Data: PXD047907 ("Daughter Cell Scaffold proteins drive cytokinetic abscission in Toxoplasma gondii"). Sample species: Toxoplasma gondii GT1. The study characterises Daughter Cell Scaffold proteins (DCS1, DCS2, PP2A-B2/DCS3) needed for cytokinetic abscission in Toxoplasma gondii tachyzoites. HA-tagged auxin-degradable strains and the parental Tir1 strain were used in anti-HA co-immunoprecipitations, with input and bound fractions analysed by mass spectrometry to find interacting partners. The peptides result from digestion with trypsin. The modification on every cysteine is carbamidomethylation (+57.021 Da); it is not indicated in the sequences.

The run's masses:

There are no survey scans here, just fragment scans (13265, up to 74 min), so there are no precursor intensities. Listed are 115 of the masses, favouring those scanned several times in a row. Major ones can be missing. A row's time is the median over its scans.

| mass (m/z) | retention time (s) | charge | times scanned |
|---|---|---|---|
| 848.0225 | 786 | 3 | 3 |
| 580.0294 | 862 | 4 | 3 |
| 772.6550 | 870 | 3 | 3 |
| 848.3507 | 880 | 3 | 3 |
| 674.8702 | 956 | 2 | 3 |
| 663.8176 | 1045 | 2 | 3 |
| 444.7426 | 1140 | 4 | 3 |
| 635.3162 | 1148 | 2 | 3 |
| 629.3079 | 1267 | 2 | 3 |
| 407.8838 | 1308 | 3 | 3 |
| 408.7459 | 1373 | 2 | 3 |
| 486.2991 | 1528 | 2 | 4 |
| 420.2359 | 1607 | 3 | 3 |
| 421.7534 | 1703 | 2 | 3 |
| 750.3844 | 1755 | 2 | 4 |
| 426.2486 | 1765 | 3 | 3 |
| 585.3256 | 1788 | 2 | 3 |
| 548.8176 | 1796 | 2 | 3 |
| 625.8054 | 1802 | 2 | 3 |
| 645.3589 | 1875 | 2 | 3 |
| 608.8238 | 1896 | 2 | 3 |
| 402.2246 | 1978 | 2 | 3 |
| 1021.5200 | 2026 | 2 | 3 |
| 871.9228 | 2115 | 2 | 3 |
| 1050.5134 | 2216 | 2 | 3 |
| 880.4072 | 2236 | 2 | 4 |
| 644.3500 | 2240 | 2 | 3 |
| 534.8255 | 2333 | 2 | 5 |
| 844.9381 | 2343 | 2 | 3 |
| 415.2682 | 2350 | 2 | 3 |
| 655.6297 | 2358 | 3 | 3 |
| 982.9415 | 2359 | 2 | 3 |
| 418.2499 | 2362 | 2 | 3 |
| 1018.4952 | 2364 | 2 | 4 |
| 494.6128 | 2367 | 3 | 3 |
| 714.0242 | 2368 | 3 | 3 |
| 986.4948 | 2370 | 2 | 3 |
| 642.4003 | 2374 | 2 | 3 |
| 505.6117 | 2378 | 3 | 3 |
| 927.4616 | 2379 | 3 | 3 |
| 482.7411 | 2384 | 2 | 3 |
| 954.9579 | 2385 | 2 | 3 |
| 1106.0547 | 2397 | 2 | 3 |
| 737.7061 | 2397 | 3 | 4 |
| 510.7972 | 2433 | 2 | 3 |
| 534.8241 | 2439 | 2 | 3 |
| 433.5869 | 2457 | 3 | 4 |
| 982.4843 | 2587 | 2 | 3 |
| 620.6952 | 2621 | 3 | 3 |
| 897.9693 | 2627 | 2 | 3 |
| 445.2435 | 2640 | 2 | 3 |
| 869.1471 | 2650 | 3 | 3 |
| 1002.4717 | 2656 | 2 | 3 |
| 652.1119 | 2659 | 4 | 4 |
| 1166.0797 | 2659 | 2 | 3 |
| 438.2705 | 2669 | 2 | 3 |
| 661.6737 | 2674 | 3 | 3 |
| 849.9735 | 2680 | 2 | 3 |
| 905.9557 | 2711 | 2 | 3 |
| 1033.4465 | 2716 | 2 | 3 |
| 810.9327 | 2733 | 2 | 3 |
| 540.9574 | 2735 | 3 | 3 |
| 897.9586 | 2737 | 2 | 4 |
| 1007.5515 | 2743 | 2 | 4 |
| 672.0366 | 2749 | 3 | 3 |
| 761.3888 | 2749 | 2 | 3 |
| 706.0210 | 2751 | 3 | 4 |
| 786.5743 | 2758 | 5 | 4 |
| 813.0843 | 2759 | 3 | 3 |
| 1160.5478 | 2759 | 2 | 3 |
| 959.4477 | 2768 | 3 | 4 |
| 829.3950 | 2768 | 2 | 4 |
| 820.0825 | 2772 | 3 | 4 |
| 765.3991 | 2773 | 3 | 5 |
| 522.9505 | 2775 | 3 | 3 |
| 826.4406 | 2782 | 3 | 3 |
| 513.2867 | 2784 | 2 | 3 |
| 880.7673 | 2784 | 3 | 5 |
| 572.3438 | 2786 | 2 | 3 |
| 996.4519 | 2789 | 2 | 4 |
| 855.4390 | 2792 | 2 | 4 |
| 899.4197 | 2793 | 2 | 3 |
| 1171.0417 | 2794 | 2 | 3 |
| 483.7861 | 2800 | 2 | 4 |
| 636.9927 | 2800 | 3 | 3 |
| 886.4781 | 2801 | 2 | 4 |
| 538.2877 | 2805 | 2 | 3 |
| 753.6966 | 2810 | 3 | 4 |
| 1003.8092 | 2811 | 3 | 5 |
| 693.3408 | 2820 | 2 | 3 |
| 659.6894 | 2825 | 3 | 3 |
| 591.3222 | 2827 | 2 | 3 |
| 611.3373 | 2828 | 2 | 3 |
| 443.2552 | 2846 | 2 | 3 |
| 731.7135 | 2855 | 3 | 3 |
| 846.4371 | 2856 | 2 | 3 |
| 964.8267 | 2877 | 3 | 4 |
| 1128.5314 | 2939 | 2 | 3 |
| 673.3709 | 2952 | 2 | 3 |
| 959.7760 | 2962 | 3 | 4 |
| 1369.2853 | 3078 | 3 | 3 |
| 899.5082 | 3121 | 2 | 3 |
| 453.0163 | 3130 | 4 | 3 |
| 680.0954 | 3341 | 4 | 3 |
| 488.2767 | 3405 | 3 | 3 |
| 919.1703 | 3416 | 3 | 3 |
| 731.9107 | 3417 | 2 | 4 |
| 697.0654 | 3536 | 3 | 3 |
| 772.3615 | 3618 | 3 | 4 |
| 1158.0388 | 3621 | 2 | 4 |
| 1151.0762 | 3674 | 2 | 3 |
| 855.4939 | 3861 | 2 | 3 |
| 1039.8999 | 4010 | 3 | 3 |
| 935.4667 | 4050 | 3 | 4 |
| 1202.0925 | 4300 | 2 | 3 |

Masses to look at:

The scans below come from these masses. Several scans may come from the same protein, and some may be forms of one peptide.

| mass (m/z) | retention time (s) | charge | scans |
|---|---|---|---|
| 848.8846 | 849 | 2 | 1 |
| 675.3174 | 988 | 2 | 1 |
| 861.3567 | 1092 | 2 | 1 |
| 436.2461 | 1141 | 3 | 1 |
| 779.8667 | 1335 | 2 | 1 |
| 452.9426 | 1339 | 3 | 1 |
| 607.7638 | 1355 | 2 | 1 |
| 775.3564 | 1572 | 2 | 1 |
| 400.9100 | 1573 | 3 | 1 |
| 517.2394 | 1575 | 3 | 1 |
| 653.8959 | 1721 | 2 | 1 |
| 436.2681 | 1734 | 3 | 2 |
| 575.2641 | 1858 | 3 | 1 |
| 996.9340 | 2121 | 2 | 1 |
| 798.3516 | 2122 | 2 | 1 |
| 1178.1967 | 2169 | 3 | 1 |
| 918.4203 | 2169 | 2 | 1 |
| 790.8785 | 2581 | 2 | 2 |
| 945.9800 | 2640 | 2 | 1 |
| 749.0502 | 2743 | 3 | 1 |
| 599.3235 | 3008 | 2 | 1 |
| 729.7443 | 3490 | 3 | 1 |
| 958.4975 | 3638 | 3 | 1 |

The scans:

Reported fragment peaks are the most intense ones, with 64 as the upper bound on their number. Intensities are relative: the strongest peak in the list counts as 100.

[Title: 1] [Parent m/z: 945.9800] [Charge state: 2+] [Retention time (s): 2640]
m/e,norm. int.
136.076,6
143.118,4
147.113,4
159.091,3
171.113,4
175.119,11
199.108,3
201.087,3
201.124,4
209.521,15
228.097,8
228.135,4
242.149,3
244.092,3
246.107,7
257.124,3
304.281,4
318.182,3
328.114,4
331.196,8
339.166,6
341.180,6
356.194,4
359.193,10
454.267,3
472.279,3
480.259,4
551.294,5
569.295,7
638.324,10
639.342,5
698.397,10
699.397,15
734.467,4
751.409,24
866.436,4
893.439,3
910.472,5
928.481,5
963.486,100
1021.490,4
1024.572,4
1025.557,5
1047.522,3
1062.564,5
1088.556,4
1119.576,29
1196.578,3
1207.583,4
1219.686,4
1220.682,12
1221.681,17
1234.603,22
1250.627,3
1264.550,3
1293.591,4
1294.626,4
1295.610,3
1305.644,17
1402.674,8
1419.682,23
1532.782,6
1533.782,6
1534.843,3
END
Peaks accounted for: [(175.119, "y1"), (480.259, "y4"), (551.294, "y5"), (638.324, "y6"), (751.409, "y7"), (866.436, "y8"), (963.486, "y9"), (1062.564, "y10"), (1119.576, "y11"), (1234.603, "y12"), (1305.644, "y13"), (1419.682, "y14"), (1532.782, "y15"), (246.107, "b3"), (359.193, "b4"), (472.279, "b5"), (928.481, "b10"), (1402.674, "y14-NH3"), (228.097, "b3-H2O"), (341.180, "b4-H2O"), (454.267, "b5-H2O"), (569.295, "b6-NH3"), (639.342, "b7-H2O"), (910.472, "b10-H2O"), (331.196, "a4"), (143.118, "int GL-CO"), (171.113, "int GL"), (201.124, "int IS"), (228.135, "int LN"), (244.092, "int ADG"), (1533.782, "y15 M+1")]
Sequence: STGLLNADGVPDISAGFTR
How sure: high

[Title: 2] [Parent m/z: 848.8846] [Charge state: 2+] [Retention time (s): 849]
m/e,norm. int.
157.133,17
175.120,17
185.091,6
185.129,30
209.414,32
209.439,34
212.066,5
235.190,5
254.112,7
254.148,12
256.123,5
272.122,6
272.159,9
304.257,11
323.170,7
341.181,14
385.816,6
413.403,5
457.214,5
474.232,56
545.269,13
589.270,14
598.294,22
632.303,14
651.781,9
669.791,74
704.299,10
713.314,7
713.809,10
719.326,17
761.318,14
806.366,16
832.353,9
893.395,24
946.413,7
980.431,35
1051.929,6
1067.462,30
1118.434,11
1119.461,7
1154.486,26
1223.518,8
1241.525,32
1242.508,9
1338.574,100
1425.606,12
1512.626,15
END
Peaks accounted for: [(175.120, "y1"), (474.232, "y4"), (545.269, "y5"), (632.303, "y6"), (719.326, "y7"), (806.366, "y8"), (893.395, "y9"), (980.431, "y10"), (1067.462, "y11"), (1154.486, "y12"), (1241.525, "y13"), (1338.574, "y14"), (669.791, "y14++"), (1425.606, "y15"), (713.314, "y15++"), (1512.626, "y16"), (185.129, "b2"), (272.159, "b3"), (1223.518, "b14"), (704.299, "y15-H2O++"), (254.148, "b3-H2O"), (341.181, "b4-H2O"), (157.133, "a2"), (185.091, "int SP"), (254.112, "int SSP-H2O"), (272.122, "int SSP"), (713.809, "y15++ M+1")]
Sequence: IASSPSSSSSSSSAPSDR
How sure: high

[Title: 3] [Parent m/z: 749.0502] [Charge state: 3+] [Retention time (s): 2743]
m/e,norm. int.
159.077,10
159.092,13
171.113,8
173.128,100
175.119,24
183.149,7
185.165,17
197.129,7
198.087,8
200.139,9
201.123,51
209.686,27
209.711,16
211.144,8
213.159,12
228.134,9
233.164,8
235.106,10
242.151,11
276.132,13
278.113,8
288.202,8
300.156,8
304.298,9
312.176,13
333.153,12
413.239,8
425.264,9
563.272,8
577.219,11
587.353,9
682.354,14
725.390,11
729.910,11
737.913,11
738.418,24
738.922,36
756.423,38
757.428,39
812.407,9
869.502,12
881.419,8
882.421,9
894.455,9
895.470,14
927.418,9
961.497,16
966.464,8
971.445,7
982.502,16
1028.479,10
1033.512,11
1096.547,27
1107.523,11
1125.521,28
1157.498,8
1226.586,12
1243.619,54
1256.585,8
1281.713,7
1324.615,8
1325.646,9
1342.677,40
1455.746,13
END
Peaks accounted for: [(175.119, "y1"), (312.176, "y2"), (425.264, "y3"), (682.354, "y5"), (895.470, "y7"), (982.502, "y8"), (1096.547, "y9"), (1243.619, "y10"), (1342.677, "y11"), (1455.746, "y12"), (894.455, "y15++"), (201.123, "b2"), (1226.586, "y10-NH3"), (1325.646, "y11-NH3"), (173.128, "a2"), (276.132, "int AGF"), (300.156, "int LAD"), (333.153, "int GFQ")]
Sequence: SLADAGFQIVFNSNVQELHR
How sure: high

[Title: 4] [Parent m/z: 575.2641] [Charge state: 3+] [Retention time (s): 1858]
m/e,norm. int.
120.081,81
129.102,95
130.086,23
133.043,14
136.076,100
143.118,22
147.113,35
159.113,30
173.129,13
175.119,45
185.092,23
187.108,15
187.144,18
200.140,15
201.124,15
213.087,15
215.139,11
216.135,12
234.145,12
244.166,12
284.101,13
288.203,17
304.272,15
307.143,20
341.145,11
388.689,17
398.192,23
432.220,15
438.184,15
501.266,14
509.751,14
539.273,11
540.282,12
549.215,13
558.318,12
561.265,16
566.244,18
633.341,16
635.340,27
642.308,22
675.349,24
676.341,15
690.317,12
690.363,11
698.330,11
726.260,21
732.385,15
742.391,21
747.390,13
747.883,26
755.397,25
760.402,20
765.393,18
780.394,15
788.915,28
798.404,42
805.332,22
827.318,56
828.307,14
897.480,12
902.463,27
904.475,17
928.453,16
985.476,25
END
Peaks accounted for: [(147.113, "y1"), (307.143, "y2"), (438.184, "y3"), (566.244, "y4"), (827.318, "y6"), (635.340, "b5"), (798.404, "b6"), (897.480, "b7"), (129.102, "y1-H2O"), (130.086, "y1-NH3"), (549.215, "y4-NH3"), (780.394, "b6-H2O"), (133.043, "immonium C(cam)"), (136.076, "immonium Y")]
Sequence: KYITEYVTCQMCK
How sure: high

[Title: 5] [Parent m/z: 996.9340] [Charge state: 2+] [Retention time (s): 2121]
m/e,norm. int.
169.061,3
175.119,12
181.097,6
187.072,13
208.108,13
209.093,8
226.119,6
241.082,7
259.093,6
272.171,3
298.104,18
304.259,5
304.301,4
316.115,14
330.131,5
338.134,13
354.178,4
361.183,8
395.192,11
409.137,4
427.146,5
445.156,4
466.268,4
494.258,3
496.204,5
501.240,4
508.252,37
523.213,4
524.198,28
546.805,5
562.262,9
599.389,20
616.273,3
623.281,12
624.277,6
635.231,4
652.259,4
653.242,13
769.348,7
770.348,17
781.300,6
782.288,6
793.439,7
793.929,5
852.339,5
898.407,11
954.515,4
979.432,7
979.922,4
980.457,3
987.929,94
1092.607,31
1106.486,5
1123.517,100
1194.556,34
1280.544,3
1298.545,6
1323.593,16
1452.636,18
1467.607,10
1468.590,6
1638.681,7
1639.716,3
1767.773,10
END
Peaks accounted for: [(175.119, "y1"), (361.183, "y3"), (508.252, "y4"), (623.281, "y5"), (770.348, "y6"), (898.407, "y7"), (1123.517, "y9"), (562.262, "y9++"), (1194.556, "y10"), (1323.593, "y11"), (1452.636, "y12"), (226.119, "b2"), (1106.486, "y9-NH3"), (208.108, "b2-H2O"), (209.093, "b2-NH3"), (338.134, "b3-NH3"), (523.213, "b5-H2O"), (524.198, "b5-NH3"), (652.259, "b6-H2O"), (653.242, "b6-NH3"), (781.300, "b7-H2O"), (782.288, "b7-NH3"), (852.339, "b8-H2O"), (1467.607, "b13-H2O"), (1468.590, "b13-NH3"), (987.929, "precursor-H2O++"), (169.061, "int EG-H2O"), (187.072, "int EG"), (241.082, "int EE-H2O"), (259.093, "int EE"), (298.104, "int EGE-H2O"), (316.115, "int EGE"), (330.131, "int EEA"), (354.178, "int PQQ"), (445.156, "int EGEE"), (616.273, "int PQQFD")]
Sequence: QPEGEEEAPQQFDFGER
How sure: high

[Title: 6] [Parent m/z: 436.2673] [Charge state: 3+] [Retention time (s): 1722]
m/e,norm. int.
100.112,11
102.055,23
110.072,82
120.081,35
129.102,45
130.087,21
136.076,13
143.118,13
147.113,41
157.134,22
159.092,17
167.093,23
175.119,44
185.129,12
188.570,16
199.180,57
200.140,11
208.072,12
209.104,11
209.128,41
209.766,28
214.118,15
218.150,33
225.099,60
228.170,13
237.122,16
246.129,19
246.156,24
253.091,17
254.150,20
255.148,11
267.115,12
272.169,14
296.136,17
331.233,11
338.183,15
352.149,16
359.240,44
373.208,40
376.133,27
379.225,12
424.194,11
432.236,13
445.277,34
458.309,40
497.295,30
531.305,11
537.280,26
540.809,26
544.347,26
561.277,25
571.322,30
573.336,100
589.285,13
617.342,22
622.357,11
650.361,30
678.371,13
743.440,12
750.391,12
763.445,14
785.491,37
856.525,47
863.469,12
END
Peaks accounted for: [(147.113, "y1"), (218.150, "y2"), (331.233, "y3"), (445.277, "y4"), (544.347, "y5"), (785.491, "y8"), (856.525, "y9"), (497.295, "y10++"), (540.809, "y11++"), (650.361, "b7"), (763.445, "b8"), (129.102, "y1-H2O"), (130.087, "y1-NH3"), (200.140, "y2-H2O"), (199.180, "a2"), (296.136, "int SHA"), (338.183, "int ISH"), (110.072, "immonium H")]
Sequence: LISHAGALVNLAK
How sure: high

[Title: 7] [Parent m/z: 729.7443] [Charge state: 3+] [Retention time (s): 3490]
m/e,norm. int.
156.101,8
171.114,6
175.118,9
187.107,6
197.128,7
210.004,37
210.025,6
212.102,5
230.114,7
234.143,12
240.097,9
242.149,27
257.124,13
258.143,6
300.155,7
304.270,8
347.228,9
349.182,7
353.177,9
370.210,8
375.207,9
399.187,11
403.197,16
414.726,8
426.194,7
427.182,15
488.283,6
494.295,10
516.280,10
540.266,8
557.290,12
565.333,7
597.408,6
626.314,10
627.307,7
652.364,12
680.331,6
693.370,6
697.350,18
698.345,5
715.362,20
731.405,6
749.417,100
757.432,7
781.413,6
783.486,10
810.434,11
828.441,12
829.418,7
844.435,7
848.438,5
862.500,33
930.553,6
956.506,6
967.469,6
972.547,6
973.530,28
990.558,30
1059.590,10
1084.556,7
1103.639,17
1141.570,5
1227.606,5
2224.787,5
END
Peaks accounted for: [(234.143, "y2"), (347.228, "y3"), (494.295, "y4"), (565.333, "y5"), (652.364, "y6"), (749.417, "y7"), (375.207, "y7++"), (862.500, "y8"), (990.558, "y9"), (1103.639, "y10"), (230.114, "b2"), (557.290, "b5"), (715.362, "b7"), (828.441, "b8"), (956.506, "b9"), (1084.556, "b10"), (731.405, "y7-H2O"), (972.547, "y9-H2O"), (973.530, "y9-NH3"), (212.102, "b2-H2O"), (426.194, "b4-H2O"), (427.182, "b4-NH3"), (540.266, "b5-NH3"), (626.314, "b6-H2O"), (697.350, "b7-H2O"), (810.434, "b8-H2O"), (242.149, "int LQ"), (257.124, "int QQ"), (370.210, "int LQQ"), (403.197, "int PSAF"), (516.280, "int PSAFL")]
Sequence: QTDVLSALQQIQLPSAFLSK
How sure: high
Probable co-eluting peptide: LDAVEFWPVLLR, 2+, precursor 729.41. Ions: y1 175.118, b3 300.155, y5 597.408, y6 783.486, y7 930.553, y8 1059.590

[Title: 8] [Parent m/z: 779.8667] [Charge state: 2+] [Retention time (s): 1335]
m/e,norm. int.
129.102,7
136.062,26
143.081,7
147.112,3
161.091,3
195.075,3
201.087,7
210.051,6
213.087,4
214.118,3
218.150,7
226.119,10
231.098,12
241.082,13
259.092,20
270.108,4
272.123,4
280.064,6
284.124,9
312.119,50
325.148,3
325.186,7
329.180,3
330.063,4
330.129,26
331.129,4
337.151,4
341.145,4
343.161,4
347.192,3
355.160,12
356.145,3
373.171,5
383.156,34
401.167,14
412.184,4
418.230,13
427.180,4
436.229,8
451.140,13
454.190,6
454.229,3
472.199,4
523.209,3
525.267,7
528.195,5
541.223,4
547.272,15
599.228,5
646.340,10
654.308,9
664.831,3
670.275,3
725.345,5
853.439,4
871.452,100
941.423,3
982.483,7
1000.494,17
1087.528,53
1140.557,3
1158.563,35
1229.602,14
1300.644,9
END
Peaks accounted for: [(147.112, "y1"), (218.150, "y2"), (347.192, "y3"), (418.230, "y4"), (547.272, "y5"), (646.340, "y6"), (871.452, "y8"), (436.229, "y8++"), (1000.494, "y9"), (1087.528, "y10"), (1158.563, "y11"), (1229.602, "y12"), (1300.644, "y13"), (259.092, "b2"), (330.129, "b3"), (401.167, "b4"), (472.199, "b5"), (129.102, "y1-H2O"), (329.180, "y3-H2O"), (853.439, "y8-H2O"), (982.483, "y9-H2O"), (1140.557, "y11-H2O"), (241.082, "b2-H2O"), (312.119, "b3-H2O"), (383.156, "b4-H2O"), (454.190, "b5-H2O"), (541.223, "b6-H2O"), (231.098, "a2"), (373.171, "a4"), (143.081, "int AA"), (201.087, "int EA"), (214.118, "int AAA"), (226.119, "int PQ"), (272.123, "int EAA"), (325.186, "int PQV"), (337.151, "int EPQ-H2O"), (343.161, "int EAAA"), (355.160, "int EPQ"), (454.229, "int EPQV"), (525.267, "int PQVEA"), (654.308, "int PQVEAE")]
Sequence: EEAAASEPQVEAEAK
How sure: high

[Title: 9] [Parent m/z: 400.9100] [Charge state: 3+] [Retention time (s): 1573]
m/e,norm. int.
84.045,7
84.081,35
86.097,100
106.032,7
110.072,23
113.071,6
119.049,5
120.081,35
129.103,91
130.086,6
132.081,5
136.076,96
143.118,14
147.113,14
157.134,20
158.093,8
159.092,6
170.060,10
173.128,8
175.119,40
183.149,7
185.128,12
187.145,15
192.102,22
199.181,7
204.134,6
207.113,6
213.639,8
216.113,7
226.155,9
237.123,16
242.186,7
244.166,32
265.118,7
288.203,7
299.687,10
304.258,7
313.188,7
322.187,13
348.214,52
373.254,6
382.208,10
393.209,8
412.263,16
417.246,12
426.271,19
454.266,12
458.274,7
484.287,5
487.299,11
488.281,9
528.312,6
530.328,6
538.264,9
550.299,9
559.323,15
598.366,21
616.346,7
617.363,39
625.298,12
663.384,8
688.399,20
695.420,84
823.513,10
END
Peaks accounted for: [(175.119, "y1"), (373.254, "y3"), (598.366, "y5"), (299.687, "y5++"), (695.420, "y6"), (348.214, "y6++"), (823.513, "y7"), (412.263, "y7++"), (265.118, "b2"), (158.093, "y1-NH3"), (484.287, "y4-NH3"), (488.281, "b4-H2O"), (237.123, "a2"), (226.155, "int KP"), (242.186, "int IK"), (84.045, "immonium Q-NH3"), (84.081, "immonium K-NH3"), (86.097, "immonium L/I"), (136.076, "immonium Y")]
Sequence: YTIKPPQVVR
How sure: high

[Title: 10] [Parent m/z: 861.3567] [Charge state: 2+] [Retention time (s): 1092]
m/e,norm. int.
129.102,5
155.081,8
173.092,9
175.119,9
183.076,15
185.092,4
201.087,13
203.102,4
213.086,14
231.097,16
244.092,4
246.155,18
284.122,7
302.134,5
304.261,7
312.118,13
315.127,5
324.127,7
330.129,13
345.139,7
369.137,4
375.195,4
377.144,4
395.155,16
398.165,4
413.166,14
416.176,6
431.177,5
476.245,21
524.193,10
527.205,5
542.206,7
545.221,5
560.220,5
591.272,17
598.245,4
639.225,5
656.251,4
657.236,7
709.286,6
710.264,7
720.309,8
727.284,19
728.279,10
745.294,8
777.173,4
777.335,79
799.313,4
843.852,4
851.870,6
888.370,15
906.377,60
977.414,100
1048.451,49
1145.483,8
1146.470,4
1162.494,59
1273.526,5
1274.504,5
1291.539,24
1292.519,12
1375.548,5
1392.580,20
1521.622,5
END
Peaks accounted for: [(175.119, "y1"), (246.155, "y2"), (375.195, "y3"), (476.245, "y4"), (591.272, "y5"), (720.309, "y6"), (777.335, "y7"), (906.377, "y8"), (977.414, "y9"), (1048.451, "y10"), (1162.494, "y11"), (1291.539, "y12"), (1392.580, "y13"), (1521.622, "y14"), (201.087, "b2"), (330.129, "b3"), (431.177, "b4"), (560.220, "b5"), (745.294, "b7"), (888.370, "y8-H2O"), (1273.526, "y12-H2O"), (1274.504, "y12-NH3"), (1375.548, "y13-NH3"), (183.076, "b2-H2O"), (312.118, "b3-H2O"), (413.166, "b4-H2O"), (542.206, "b5-H2O"), (656.251, "b6-H2O"), (657.236, "b6-NH3"), (727.284, "b7-H2O"), (728.279, "b7-NH3"), (799.313, "b8-NH3"), (173.092, "a2"), (302.134, "a3"), (203.102, "int ET-CO"), (213.086, "int ET-H2O"), (231.097, "int ET"), (244.092, "int EN"), (315.127, "int ENA"), (345.139, "int TEN"), (416.176, "int TENA")]
Sequence: EAETENAAEGEDTEAR
How sure: high

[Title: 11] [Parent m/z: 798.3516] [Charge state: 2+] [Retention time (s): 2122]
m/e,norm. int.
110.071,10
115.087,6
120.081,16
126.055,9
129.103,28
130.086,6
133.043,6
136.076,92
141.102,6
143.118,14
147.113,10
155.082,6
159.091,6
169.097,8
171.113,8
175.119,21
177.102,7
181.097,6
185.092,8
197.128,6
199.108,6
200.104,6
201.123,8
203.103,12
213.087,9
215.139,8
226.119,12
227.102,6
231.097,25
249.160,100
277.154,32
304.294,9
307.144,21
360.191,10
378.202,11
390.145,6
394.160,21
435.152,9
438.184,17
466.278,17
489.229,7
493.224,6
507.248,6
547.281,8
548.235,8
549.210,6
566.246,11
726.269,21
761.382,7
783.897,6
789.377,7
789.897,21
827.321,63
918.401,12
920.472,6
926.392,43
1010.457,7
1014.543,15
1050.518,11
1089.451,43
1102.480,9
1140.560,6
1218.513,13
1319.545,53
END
Relative to scan 4, the neutral mass is about 128.08 Da lighter. The peaks in common include scan 4's y1, y2, y3, y4 and y6. Moved by the same mass: that scan's b5 to 507.248 (b4 here).
Peaks accounted for: [(147.113, "y1"), (307.144, "y2"), (438.184, "y3"), (566.246, "y4"), (726.269, "y5"), (827.321, "y6"), (926.392, "y7"), (1089.451, "y8"), (1319.545, "y10"), (277.154, "b2"), (378.202, "b3"), (507.248, "b4"), (129.103, "y1-H2O"), (130.086, "y1-NH3"), (548.235, "y4-H2O"), (549.210, "y4-NH3"), (360.191, "b3-H2O"), (489.229, "b4-H2O"), (249.160, "a2"), (197.128, "int IT-H2O"), (201.123, "int VT"), (203.103, "int TE-CO"), (213.087, "int TE-H2O"), (215.139, "int IT"), (231.097, "int TE"), (390.145, "int TCQ"), (394.160, "int TEY"), (133.043, "immonium C(cam)"), (136.076, "immonium Y")]
Sequence: YITEYVTCQMCK
How sure: high

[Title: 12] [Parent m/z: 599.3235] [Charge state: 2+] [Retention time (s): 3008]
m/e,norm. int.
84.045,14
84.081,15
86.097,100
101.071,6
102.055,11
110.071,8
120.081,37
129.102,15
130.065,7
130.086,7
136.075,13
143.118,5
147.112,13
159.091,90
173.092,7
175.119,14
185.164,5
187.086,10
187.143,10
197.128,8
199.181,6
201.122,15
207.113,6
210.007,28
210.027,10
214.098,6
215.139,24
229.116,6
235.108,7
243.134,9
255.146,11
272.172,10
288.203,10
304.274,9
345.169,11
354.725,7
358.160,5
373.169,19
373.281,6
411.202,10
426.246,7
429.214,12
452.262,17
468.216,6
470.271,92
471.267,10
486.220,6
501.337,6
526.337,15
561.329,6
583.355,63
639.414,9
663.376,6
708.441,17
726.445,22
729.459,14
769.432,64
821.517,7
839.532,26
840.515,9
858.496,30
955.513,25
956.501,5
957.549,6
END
Peaks accounted for: [(175.119, "y1"), (272.172, "y2"), (470.271, "y4"), (583.355, "y5"), (769.432, "y6"), (955.513, "y7"), (243.134, "b2"), (429.214, "b3"), (255.146, "y2-NH3"), (452.262, "y4-H2O"), (411.202, "b3-H2O"), (102.055, "a1"), (215.139, "a2"), (84.045, "immonium E-H2O"), (86.097, "immonium L/I"), (159.091, "immonium W")]
Sequence: ELWWLPTPR
How sure: high
Probable co-eluting peptide: KGVLGALSLVEEVQLLK, 3+, precursor 599.37. Ions: y1 147.112, y3 373.281, y4 501.337, b6 526.337, b7 639.414, b8 726.445, b9 839.532, y7 858.496

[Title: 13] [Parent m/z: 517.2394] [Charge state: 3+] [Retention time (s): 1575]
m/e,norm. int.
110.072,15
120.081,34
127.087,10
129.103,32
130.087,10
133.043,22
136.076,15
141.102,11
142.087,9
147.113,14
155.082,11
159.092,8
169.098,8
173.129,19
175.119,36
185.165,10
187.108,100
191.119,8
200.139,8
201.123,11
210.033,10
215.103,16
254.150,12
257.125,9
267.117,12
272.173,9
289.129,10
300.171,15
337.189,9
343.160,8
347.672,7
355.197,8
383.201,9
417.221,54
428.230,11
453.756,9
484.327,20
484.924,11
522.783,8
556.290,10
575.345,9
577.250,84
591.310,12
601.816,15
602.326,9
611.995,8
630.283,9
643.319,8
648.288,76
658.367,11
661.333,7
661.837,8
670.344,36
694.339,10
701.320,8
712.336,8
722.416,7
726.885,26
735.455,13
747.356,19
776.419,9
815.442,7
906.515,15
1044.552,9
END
Peaks accounted for: [(175.119, "y1"), (417.221, "y4"), (577.250, "y5"), (289.129, "y5++"), (648.288, "y6"), (747.356, "y7"), (300.171, "b2"), (428.230, "b3"), (556.290, "b4"), (643.319, "b5"), (272.173, "a2"), (133.043, "immonium C(cam)"), (159.092, "immonium W")]
Sequence: LWQQSCVACGANR
How sure: high

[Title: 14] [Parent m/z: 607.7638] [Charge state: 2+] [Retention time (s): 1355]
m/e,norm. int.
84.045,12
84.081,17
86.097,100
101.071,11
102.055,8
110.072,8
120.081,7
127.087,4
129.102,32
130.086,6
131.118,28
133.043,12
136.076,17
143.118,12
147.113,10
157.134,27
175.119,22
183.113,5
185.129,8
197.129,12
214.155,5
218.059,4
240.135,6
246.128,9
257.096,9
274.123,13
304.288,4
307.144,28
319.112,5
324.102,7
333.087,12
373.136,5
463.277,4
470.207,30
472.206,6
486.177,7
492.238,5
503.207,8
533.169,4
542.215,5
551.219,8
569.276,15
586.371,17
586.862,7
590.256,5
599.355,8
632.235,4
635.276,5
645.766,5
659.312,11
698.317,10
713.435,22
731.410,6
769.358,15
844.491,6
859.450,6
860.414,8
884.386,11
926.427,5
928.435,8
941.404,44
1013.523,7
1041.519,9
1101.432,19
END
Peaks accounted for: [(147.113, "y1"), (307.144, "y2"), (470.207, "y3"), (569.276, "y4"), (698.317, "y5"), (769.358, "y6"), (884.386, "y7"), (941.404, "y8"), (1101.432, "y9"), (551.219, "y9++"), (274.123, "b2"), (129.102, "y1-H2O"), (130.086, "y1-NH3"), (542.215, "y9-H2O++"), (246.128, "a2"), (218.059, "int CG"), (324.102, "int YC"), (333.087, "int CGD"), (373.136, "int GDAE"), (84.045, "immonium E-H2O"), (84.081, "immonium K-NH3"), (86.097, "immonium L/I"), (102.055, "immonium E"), (133.043, "immonium C(cam)"), (136.076, "immonium Y")]
Sequence: ICGDAEVYCK
How sure: high

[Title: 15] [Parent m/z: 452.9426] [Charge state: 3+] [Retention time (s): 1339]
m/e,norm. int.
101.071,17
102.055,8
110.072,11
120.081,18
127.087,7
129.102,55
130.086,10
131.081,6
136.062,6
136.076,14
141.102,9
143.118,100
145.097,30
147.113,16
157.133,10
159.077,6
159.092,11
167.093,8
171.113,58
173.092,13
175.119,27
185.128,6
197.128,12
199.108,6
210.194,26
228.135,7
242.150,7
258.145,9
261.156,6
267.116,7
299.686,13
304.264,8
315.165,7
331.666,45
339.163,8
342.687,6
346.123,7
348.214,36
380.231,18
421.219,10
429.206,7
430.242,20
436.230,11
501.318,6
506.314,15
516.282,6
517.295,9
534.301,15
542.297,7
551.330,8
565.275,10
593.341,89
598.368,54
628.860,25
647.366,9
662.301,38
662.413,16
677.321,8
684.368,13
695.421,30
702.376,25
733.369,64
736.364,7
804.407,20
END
Relative to scan 9, this peptide measures about 156.10 Da heavier. The peaks in common include scan 9's y1, y5, y5++, y6 and y6++. Shifted by that mass: that scan's b2 to 421.219 (b3 here).
Peaks accounted for: [(175.119, "y1"), (501.318, "y4"), (598.368, "y5"), (299.686, "y5++"), (695.421, "y6"), (348.214, "y6++"), (421.219, "b3"), (534.301, "b4"), (380.231, "b6++"), (101.071, "immonium Q"), (136.076, "immonium Y")]
Sequence: RYTIKPPQVVR
How sure: high

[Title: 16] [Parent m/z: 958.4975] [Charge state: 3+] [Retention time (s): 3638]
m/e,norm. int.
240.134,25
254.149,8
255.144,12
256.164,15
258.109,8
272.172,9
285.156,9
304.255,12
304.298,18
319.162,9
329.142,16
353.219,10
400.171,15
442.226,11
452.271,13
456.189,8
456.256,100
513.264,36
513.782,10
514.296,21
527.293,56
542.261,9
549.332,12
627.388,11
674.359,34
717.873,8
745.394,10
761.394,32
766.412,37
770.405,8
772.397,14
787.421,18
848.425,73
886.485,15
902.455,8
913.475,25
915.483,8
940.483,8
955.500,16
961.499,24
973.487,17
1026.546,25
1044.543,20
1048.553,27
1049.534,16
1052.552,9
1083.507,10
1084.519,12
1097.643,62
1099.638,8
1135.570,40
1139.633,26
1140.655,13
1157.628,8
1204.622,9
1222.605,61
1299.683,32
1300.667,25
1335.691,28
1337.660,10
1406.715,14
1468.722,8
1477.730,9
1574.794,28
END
Peaks accounted for: [(272.172, "y2"), (456.256, "y4"), (527.293, "y5"), (674.359, "y6"), (761.394, "y7"), (848.425, "y8"), (961.499, "y9"), (1048.553, "y10"), (1135.570, "y11"), (1222.605, "y12"), (1335.691, "y13"), (1406.715, "y14"), (1574.794, "y16"), (256.164, "b3"), (513.264, "b6"), (766.412, "b9"), (913.475, "b10"), (1026.546, "b11"), (1139.633, "b12"), (1299.683, "b13"), (255.144, "y2-NH3"), (1300.667, "y26-H2O++"), (240.134, "int PAA"), (254.149, "int PGV"), (258.109, "int AAD"), (285.156, "int AAAA"), (329.142, "int AAAD"), (353.219, "int PAAL"), (627.388, "int PGVFLL")]
Sequence: IAAAADPGVFLLCPAALSSSLSSFAPSPR
How sure: high

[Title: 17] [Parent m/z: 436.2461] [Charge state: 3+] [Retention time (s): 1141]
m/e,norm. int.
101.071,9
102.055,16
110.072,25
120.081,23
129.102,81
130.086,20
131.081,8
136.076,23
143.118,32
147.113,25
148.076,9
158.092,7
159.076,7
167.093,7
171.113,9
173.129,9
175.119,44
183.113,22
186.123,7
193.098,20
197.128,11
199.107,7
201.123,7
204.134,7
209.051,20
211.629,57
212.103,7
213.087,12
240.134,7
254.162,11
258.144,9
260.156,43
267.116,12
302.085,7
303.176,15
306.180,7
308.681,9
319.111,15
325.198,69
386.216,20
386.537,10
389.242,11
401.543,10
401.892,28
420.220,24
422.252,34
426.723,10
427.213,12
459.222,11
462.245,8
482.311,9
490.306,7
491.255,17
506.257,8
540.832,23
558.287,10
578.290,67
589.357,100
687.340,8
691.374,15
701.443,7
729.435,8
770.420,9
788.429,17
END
Peaks accounted for: [(175.119, "y1"), (420.220, "y4"), (491.255, "y5"), (578.290, "y6"), (691.374, "y7"), (788.429, "y8"), (254.162, "b2"), (325.198, "b3"), (422.252, "b4"), (211.629, "b4++"), (260.156, "b5++"), (308.681, "b6++"), (729.435, "b7"), (158.092, "y1-NH3"), (770.420, "y8-H2O"), (701.443, "a7")]
Sequence: RPAPPPLSASASR
How sure: high

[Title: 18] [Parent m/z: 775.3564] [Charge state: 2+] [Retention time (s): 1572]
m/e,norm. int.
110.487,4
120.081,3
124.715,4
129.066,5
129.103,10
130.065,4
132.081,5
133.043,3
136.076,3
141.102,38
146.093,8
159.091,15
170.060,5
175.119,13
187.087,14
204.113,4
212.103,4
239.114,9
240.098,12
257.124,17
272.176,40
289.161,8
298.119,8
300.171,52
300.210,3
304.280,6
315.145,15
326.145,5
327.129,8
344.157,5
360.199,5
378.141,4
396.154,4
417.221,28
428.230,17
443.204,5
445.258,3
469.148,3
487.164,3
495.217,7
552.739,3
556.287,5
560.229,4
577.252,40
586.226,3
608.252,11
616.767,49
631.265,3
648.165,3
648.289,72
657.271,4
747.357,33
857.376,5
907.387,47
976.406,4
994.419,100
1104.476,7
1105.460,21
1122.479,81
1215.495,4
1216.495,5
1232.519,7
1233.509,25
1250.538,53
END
The same neutral mass as scan 13, in a different charge state and at about the same time. Shared peaks include that scan's b2, b3, b4, y1, y4, y5, y6 and y7.
Peaks accounted for: [(175.119, "y1"), (289.161, "y2"), (360.199, "y3"), (417.221, "y4"), (577.252, "y5"), (648.289, "y6"), (747.357, "y7"), (907.387, "y8"), (994.419, "y9"), (1122.479, "y10"), (1250.538, "y11"), (300.171, "b2"), (428.230, "b3"), (556.287, "b4"), (560.229, "y5-NH3"), (631.265, "y6-NH3"), (976.406, "y9-H2O"), (1104.476, "y10-H2O"), (1105.460, "y10-NH3"), (552.739, "y10-H2O++"), (1232.519, "y11-H2O"), (1233.509, "y11-NH3"), (616.767, "y11-H2O++"), (272.176, "a2"), (129.066, "int GA"), (257.124, "int QQ"), (315.145, "int WQ"), (326.145, "int QQS-H2O"), (344.157, "int QQS"), (443.204, "int WQQ"), (133.043, "immonium C(cam)"), (159.091, "immonium W")]
Sequence: LWQQSCVACGANR
How sure: high

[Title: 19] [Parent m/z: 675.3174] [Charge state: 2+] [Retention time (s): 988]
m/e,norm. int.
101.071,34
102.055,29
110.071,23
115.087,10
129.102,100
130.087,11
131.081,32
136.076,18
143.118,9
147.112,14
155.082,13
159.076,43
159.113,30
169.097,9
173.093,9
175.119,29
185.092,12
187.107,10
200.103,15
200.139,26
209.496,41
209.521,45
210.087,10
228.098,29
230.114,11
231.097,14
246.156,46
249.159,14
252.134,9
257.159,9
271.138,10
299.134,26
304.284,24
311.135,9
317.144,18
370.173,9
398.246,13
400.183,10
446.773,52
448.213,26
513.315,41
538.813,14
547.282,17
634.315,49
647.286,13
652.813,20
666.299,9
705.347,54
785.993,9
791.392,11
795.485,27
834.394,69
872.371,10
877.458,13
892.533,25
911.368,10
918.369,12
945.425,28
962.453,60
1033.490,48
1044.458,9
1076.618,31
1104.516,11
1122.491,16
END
Peaks accounted for: [(175.119, "y1"), (246.156, "y2"), (448.213, "y4"), (547.282, "y5"), (634.315, "y6"), (705.347, "y7"), (834.394, "y8"), (962.453, "y9"), (1033.490, "y10"), (1104.516, "y11"), (159.076, "b2"), (317.144, "b4"), (945.425, "y9-NH3"), (228.098, "b3-H2O"), (299.134, "b4-H2O"), (370.173, "b5-H2O"), (131.081, "a2"), (230.114, "int SAA"), (271.138, "int AAQ"), (400.183, "int AAQE"), (101.071, "immonium Q"), (102.055, "immonium E")]
Sequence: ASSAAQEASVSDAR
How sure: high
Probable co-eluting peptide: GSQPSPPGKPLQR, 2+, precursor 674.87. Ions: y4 513.315, y7 795.485, y8 892.533, y10 1076.618

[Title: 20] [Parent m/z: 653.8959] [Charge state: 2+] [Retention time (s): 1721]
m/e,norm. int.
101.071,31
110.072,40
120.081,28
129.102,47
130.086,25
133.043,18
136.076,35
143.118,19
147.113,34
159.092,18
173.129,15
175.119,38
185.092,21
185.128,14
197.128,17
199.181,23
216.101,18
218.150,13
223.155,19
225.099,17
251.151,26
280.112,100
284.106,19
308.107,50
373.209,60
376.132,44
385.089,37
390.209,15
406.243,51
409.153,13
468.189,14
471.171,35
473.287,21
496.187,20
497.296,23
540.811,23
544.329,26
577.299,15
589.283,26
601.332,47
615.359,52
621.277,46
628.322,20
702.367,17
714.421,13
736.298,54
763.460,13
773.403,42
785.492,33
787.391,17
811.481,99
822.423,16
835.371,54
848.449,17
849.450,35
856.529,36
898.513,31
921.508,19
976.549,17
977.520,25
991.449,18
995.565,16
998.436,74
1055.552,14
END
The same neutral mass as scan 6, at another charge and at about the same time. Shared peaks include scan 6's b8, y1, y2, y8, y9, y10++ and y11++.
Peaks accounted for: [(147.113, "y1"), (218.150, "y2"), (785.492, "y8"), (856.529, "y9"), (497.296, "y10++"), (540.811, "y11++"), (763.460, "b8"), (976.549, "b10"), (129.102, "y1-H2O"), (130.086, "y1-NH3"), (199.181, "a2"), (110.072, "immonium H")]
Sequence: LISHAGALVNLAK
How sure: fairly high

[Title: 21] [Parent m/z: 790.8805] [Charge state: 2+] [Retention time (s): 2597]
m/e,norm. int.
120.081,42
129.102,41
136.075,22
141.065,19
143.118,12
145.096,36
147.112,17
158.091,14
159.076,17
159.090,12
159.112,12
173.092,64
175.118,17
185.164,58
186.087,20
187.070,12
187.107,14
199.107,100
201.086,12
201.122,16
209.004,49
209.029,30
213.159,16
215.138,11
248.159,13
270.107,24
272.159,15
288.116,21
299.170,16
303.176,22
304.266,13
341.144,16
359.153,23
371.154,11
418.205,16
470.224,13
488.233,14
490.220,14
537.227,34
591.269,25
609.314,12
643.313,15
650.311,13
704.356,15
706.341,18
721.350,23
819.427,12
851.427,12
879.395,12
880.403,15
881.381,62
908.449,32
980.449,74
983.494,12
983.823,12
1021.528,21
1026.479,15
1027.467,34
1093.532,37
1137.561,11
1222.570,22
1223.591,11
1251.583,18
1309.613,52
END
Peaks accounted for: [(147.112, "y1"), (248.159, "y2"), (537.227, "y4"), (650.311, "y5"), (721.350, "y6"), (881.381, "y7"), (980.449, "y8"), (1093.532, "y9"), (1222.570, "y10"), (1309.613, "y11"), (173.092, "b2"), (272.159, "b3"), (488.233, "b5"), (129.102, "y1-H2O"), (470.224, "b5-H2O"), (145.096, "a2")]
Sequence: TAVSEIVCALCETK
How sure: fairly high

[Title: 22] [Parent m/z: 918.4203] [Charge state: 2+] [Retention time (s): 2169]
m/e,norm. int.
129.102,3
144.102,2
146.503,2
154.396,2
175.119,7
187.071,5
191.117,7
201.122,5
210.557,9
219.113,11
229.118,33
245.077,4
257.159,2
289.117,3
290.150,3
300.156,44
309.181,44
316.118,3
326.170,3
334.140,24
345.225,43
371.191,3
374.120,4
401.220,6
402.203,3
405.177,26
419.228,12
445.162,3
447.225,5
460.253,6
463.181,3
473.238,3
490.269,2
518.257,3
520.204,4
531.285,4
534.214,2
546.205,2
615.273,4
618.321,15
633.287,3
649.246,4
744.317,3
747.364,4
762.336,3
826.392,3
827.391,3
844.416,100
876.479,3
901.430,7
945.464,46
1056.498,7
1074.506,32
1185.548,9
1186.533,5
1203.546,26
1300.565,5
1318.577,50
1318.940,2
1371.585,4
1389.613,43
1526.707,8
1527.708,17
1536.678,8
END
Peaks accounted for: [(175.119, "y1"), (345.225, "y3"), (460.253, "y4"), (531.285, "y5"), (618.321, "y6"), (747.364, "y7"), (844.416, "y8"), (945.464, "y9"), (473.238, "y9++"), (1074.506, "y10"), (1203.546, "y11"), (1318.577, "y12"), (1389.613, "y13"), (1536.678, "y14"), (229.118, "b2"), (300.156, "b3"), (447.225, "b4"), (518.257, "b5"), (633.287, "b6"), (762.336, "b7"), (827.391, "y8-NH3"), (1056.498, "y10-H2O"), (1185.548, "y11-H2O"), (1186.533, "y11-NH3"), (1300.565, "y12-H2O"), (615.273, "b6-H2O"), (744.317, "b7-H2O"), (201.122, "a2"), (419.228, "a4"), (490.269, "a5"), (187.071, "int DA"), (191.117, "int AF-CO"), (219.113, "int AF"), (245.077, "int DE"), (290.150, "int AFA"), (334.140, "int DAF"), (374.120, "int DEE"), (405.177, "int DAFA"), (463.181, "int FADE")]
Sequence: IDAFADEETPESADGIR
How sure: high

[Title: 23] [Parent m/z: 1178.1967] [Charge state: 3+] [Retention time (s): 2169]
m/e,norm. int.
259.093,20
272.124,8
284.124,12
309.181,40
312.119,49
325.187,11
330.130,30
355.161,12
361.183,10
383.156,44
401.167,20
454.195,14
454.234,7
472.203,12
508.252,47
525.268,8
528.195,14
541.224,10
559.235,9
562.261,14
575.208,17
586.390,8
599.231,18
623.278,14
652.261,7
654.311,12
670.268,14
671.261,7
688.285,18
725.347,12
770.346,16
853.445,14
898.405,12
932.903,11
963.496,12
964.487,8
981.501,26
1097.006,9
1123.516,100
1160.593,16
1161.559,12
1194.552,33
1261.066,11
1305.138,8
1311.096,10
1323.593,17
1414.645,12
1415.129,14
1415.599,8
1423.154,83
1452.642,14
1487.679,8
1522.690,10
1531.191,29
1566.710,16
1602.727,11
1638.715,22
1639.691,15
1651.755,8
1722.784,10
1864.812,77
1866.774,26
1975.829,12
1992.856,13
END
Against scan 5, this peptide measures about 1539.71 Da heavier. The peaks in common include scan 5's y5, y6, y7, y9, y9++, y10, y11 and y12.
Peaks accounted for: [(361.183, "y3"), (508.252, "y4"), (623.278, "y5"), (770.346, "y6"), (898.405, "y7"), (1123.516, "y9"), (562.261, "y9++"), (1194.552, "y10"), (1323.593, "y11"), (1452.642, "y12"), (1638.715, "y14"), (1864.812, "y16"), (932.903, "y16++"), (1992.856, "y17"), (1261.066, "y22++"), (1423.154, "y25++"), (1487.679, "y26++"), (1531.191, "y27++"), (1566.710, "y28++"), (259.093, "b2"), (330.130, "b3"), (401.167, "b4"), (472.203, "b5"), (559.235, "b6"), (688.285, "b7"), (1975.829, "y17-NH3"), (1414.645, "y25-NH3++"), (312.119, "b3-H2O"), (383.156, "b4-H2O"), (454.195, "b5-H2O"), (541.224, "b6-H2O"), (670.268, "b7-H2O"), (1522.690, "b15-H2O"), (1651.755, "b16-NH3"), (272.124, "int EAA"), (284.124, "int PEG"), (325.187, "int PQV"), (355.161, "int EPQ"), (525.268, "int PQVEA"), (654.311, "int PQVEAE")]
Sequence: EEAAASEPQVEAEAKQPEGEEEAPQQFDFGER
How sure: high

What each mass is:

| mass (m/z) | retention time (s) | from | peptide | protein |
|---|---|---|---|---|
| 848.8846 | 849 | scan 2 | IASSPSSSSSSSSAPSDR | RNA pseudouridine synthase superfamily protein (S7UIG4) |
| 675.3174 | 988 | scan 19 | ASSAAQEASVSDAR | RNA pseudouridine synthase superfamily protein (S7UIG4) |
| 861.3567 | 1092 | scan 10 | EAETENAAEGEDTEAR | CHY zinc finger domain-containing protein (S7WB93) |
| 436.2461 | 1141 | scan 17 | RPAPPPLSASASR | RNA pseudouridine synthase superfamily protein (S7UIG4) |
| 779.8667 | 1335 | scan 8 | EEAAASEPQVEAEAK | Putative eukaryotic initiation factor-2 beta (A0A125YH35) |
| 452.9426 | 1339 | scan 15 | RYTIKPPQVVR | Putative eukaryotic initiation factor-2 beta (A0A125YH35) |
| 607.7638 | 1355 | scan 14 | ICGDAEVYCK | Nucleolar protein 56 (A0A125YGZ6) |
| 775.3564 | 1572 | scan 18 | LWQQSCVACGANR | Putative eukaryotic initiation factor-2 beta (A0A125YH35) |
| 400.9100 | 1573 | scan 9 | YTIKPPQVVR | Putative eukaryotic initiation factor-2 beta (A0A125YH35) |
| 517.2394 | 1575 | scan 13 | LWQQSCVACGANR | Putative eukaryotic initiation factor-2 beta (A0A125YH35) |
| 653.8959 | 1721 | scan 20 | LISHAGALVNLAK | Nucleolar protein 56 (A0A125YGZ6) |
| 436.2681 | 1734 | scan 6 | LISHAGALVNLAK | Nucleolar protein 56 (A0A125YGZ6) |
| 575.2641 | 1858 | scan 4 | KYITEYVTCQMCK | Putative eukaryotic initiation factor-2 beta (A0A125YH35) |
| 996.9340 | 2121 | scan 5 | QPEGEEEAPQQFDFGER | Putative eukaryotic initiation factor-2 beta (A0A125YH35) |
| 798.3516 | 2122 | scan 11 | YITEYVTCQMCK | Putative eukaryotic initiation factor-2 beta (A0A125YH35) |
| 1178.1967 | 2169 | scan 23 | EEAAASEPQVEAEAKQPEGEEEAPQQFDFGER | Putative eukaryotic initiation factor-2 beta (A0A125YH35) |
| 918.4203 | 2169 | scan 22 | IDAFADEETPESADGIR | Nucleolar protein 56 (A0A125YGZ6) |
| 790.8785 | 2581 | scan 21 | TAVSEIVCALCETK | CHY zinc finger domain-containing protein (S7WB93) |
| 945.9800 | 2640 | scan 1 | STGLLNADGVPDISAGFTR | RNA pseudouridine synthase superfamily protein (S7UIG4) |
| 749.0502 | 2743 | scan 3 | SLADAGFQIVFNSNVQELHR | Nucleolar protein 56 (A0A125YGZ6) |
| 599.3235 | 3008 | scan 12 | ELWWLPTPR | RNA pseudouridine synthase superfamily protein (S7UIG4) |
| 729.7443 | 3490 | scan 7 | QTDVLSALQQIQLPSAFLSK | RNA pseudouridine synthase superfamily protein (S7UIG4) |
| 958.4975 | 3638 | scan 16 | IAAAADPGVFLLCPAALSSSLSSFAPSPR | RNA pseudouridine synthase superfamily protein (S7UIG4) |

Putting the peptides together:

- Scans 1, 2, 7, 12, 16, 17 and 19: 7 peptides of RNA pseudouridine synthase superfamily protein (TGGT1_306660, S7UIG4). These scans cover residues 1517-1529, 1758-1776, 3095-3123, 3378-3386, 4214-4227, 4397-4416 and 4874-4891 of its 6535 residues.
- Scans 3, 6, 14, 20 and 22: 4 peptides of Nucleolar protein 56 (TGGT1_247470, A0A125YGZ6). These scans cover residues 120-139, 219-228, 326-338 and 402-418 of its 536 residues.
- Scans 4, 5, 8, 9, 11, 13, 15, 18 and 23: 8 peptides of Putative eukaryotic initiation factor-2 beta (TGGT1_235540, A0A125YH35). These scans cover residues 8-39, 98-108, 170-182 and 196-208 of its 231 residues.
- Scans 10 and 21: 2 peptides of CHY zinc finger domain-containing protein (TGGT1_230440, S7WB93). These scans cover residues 96-111 and 247-260 of its 452 residues.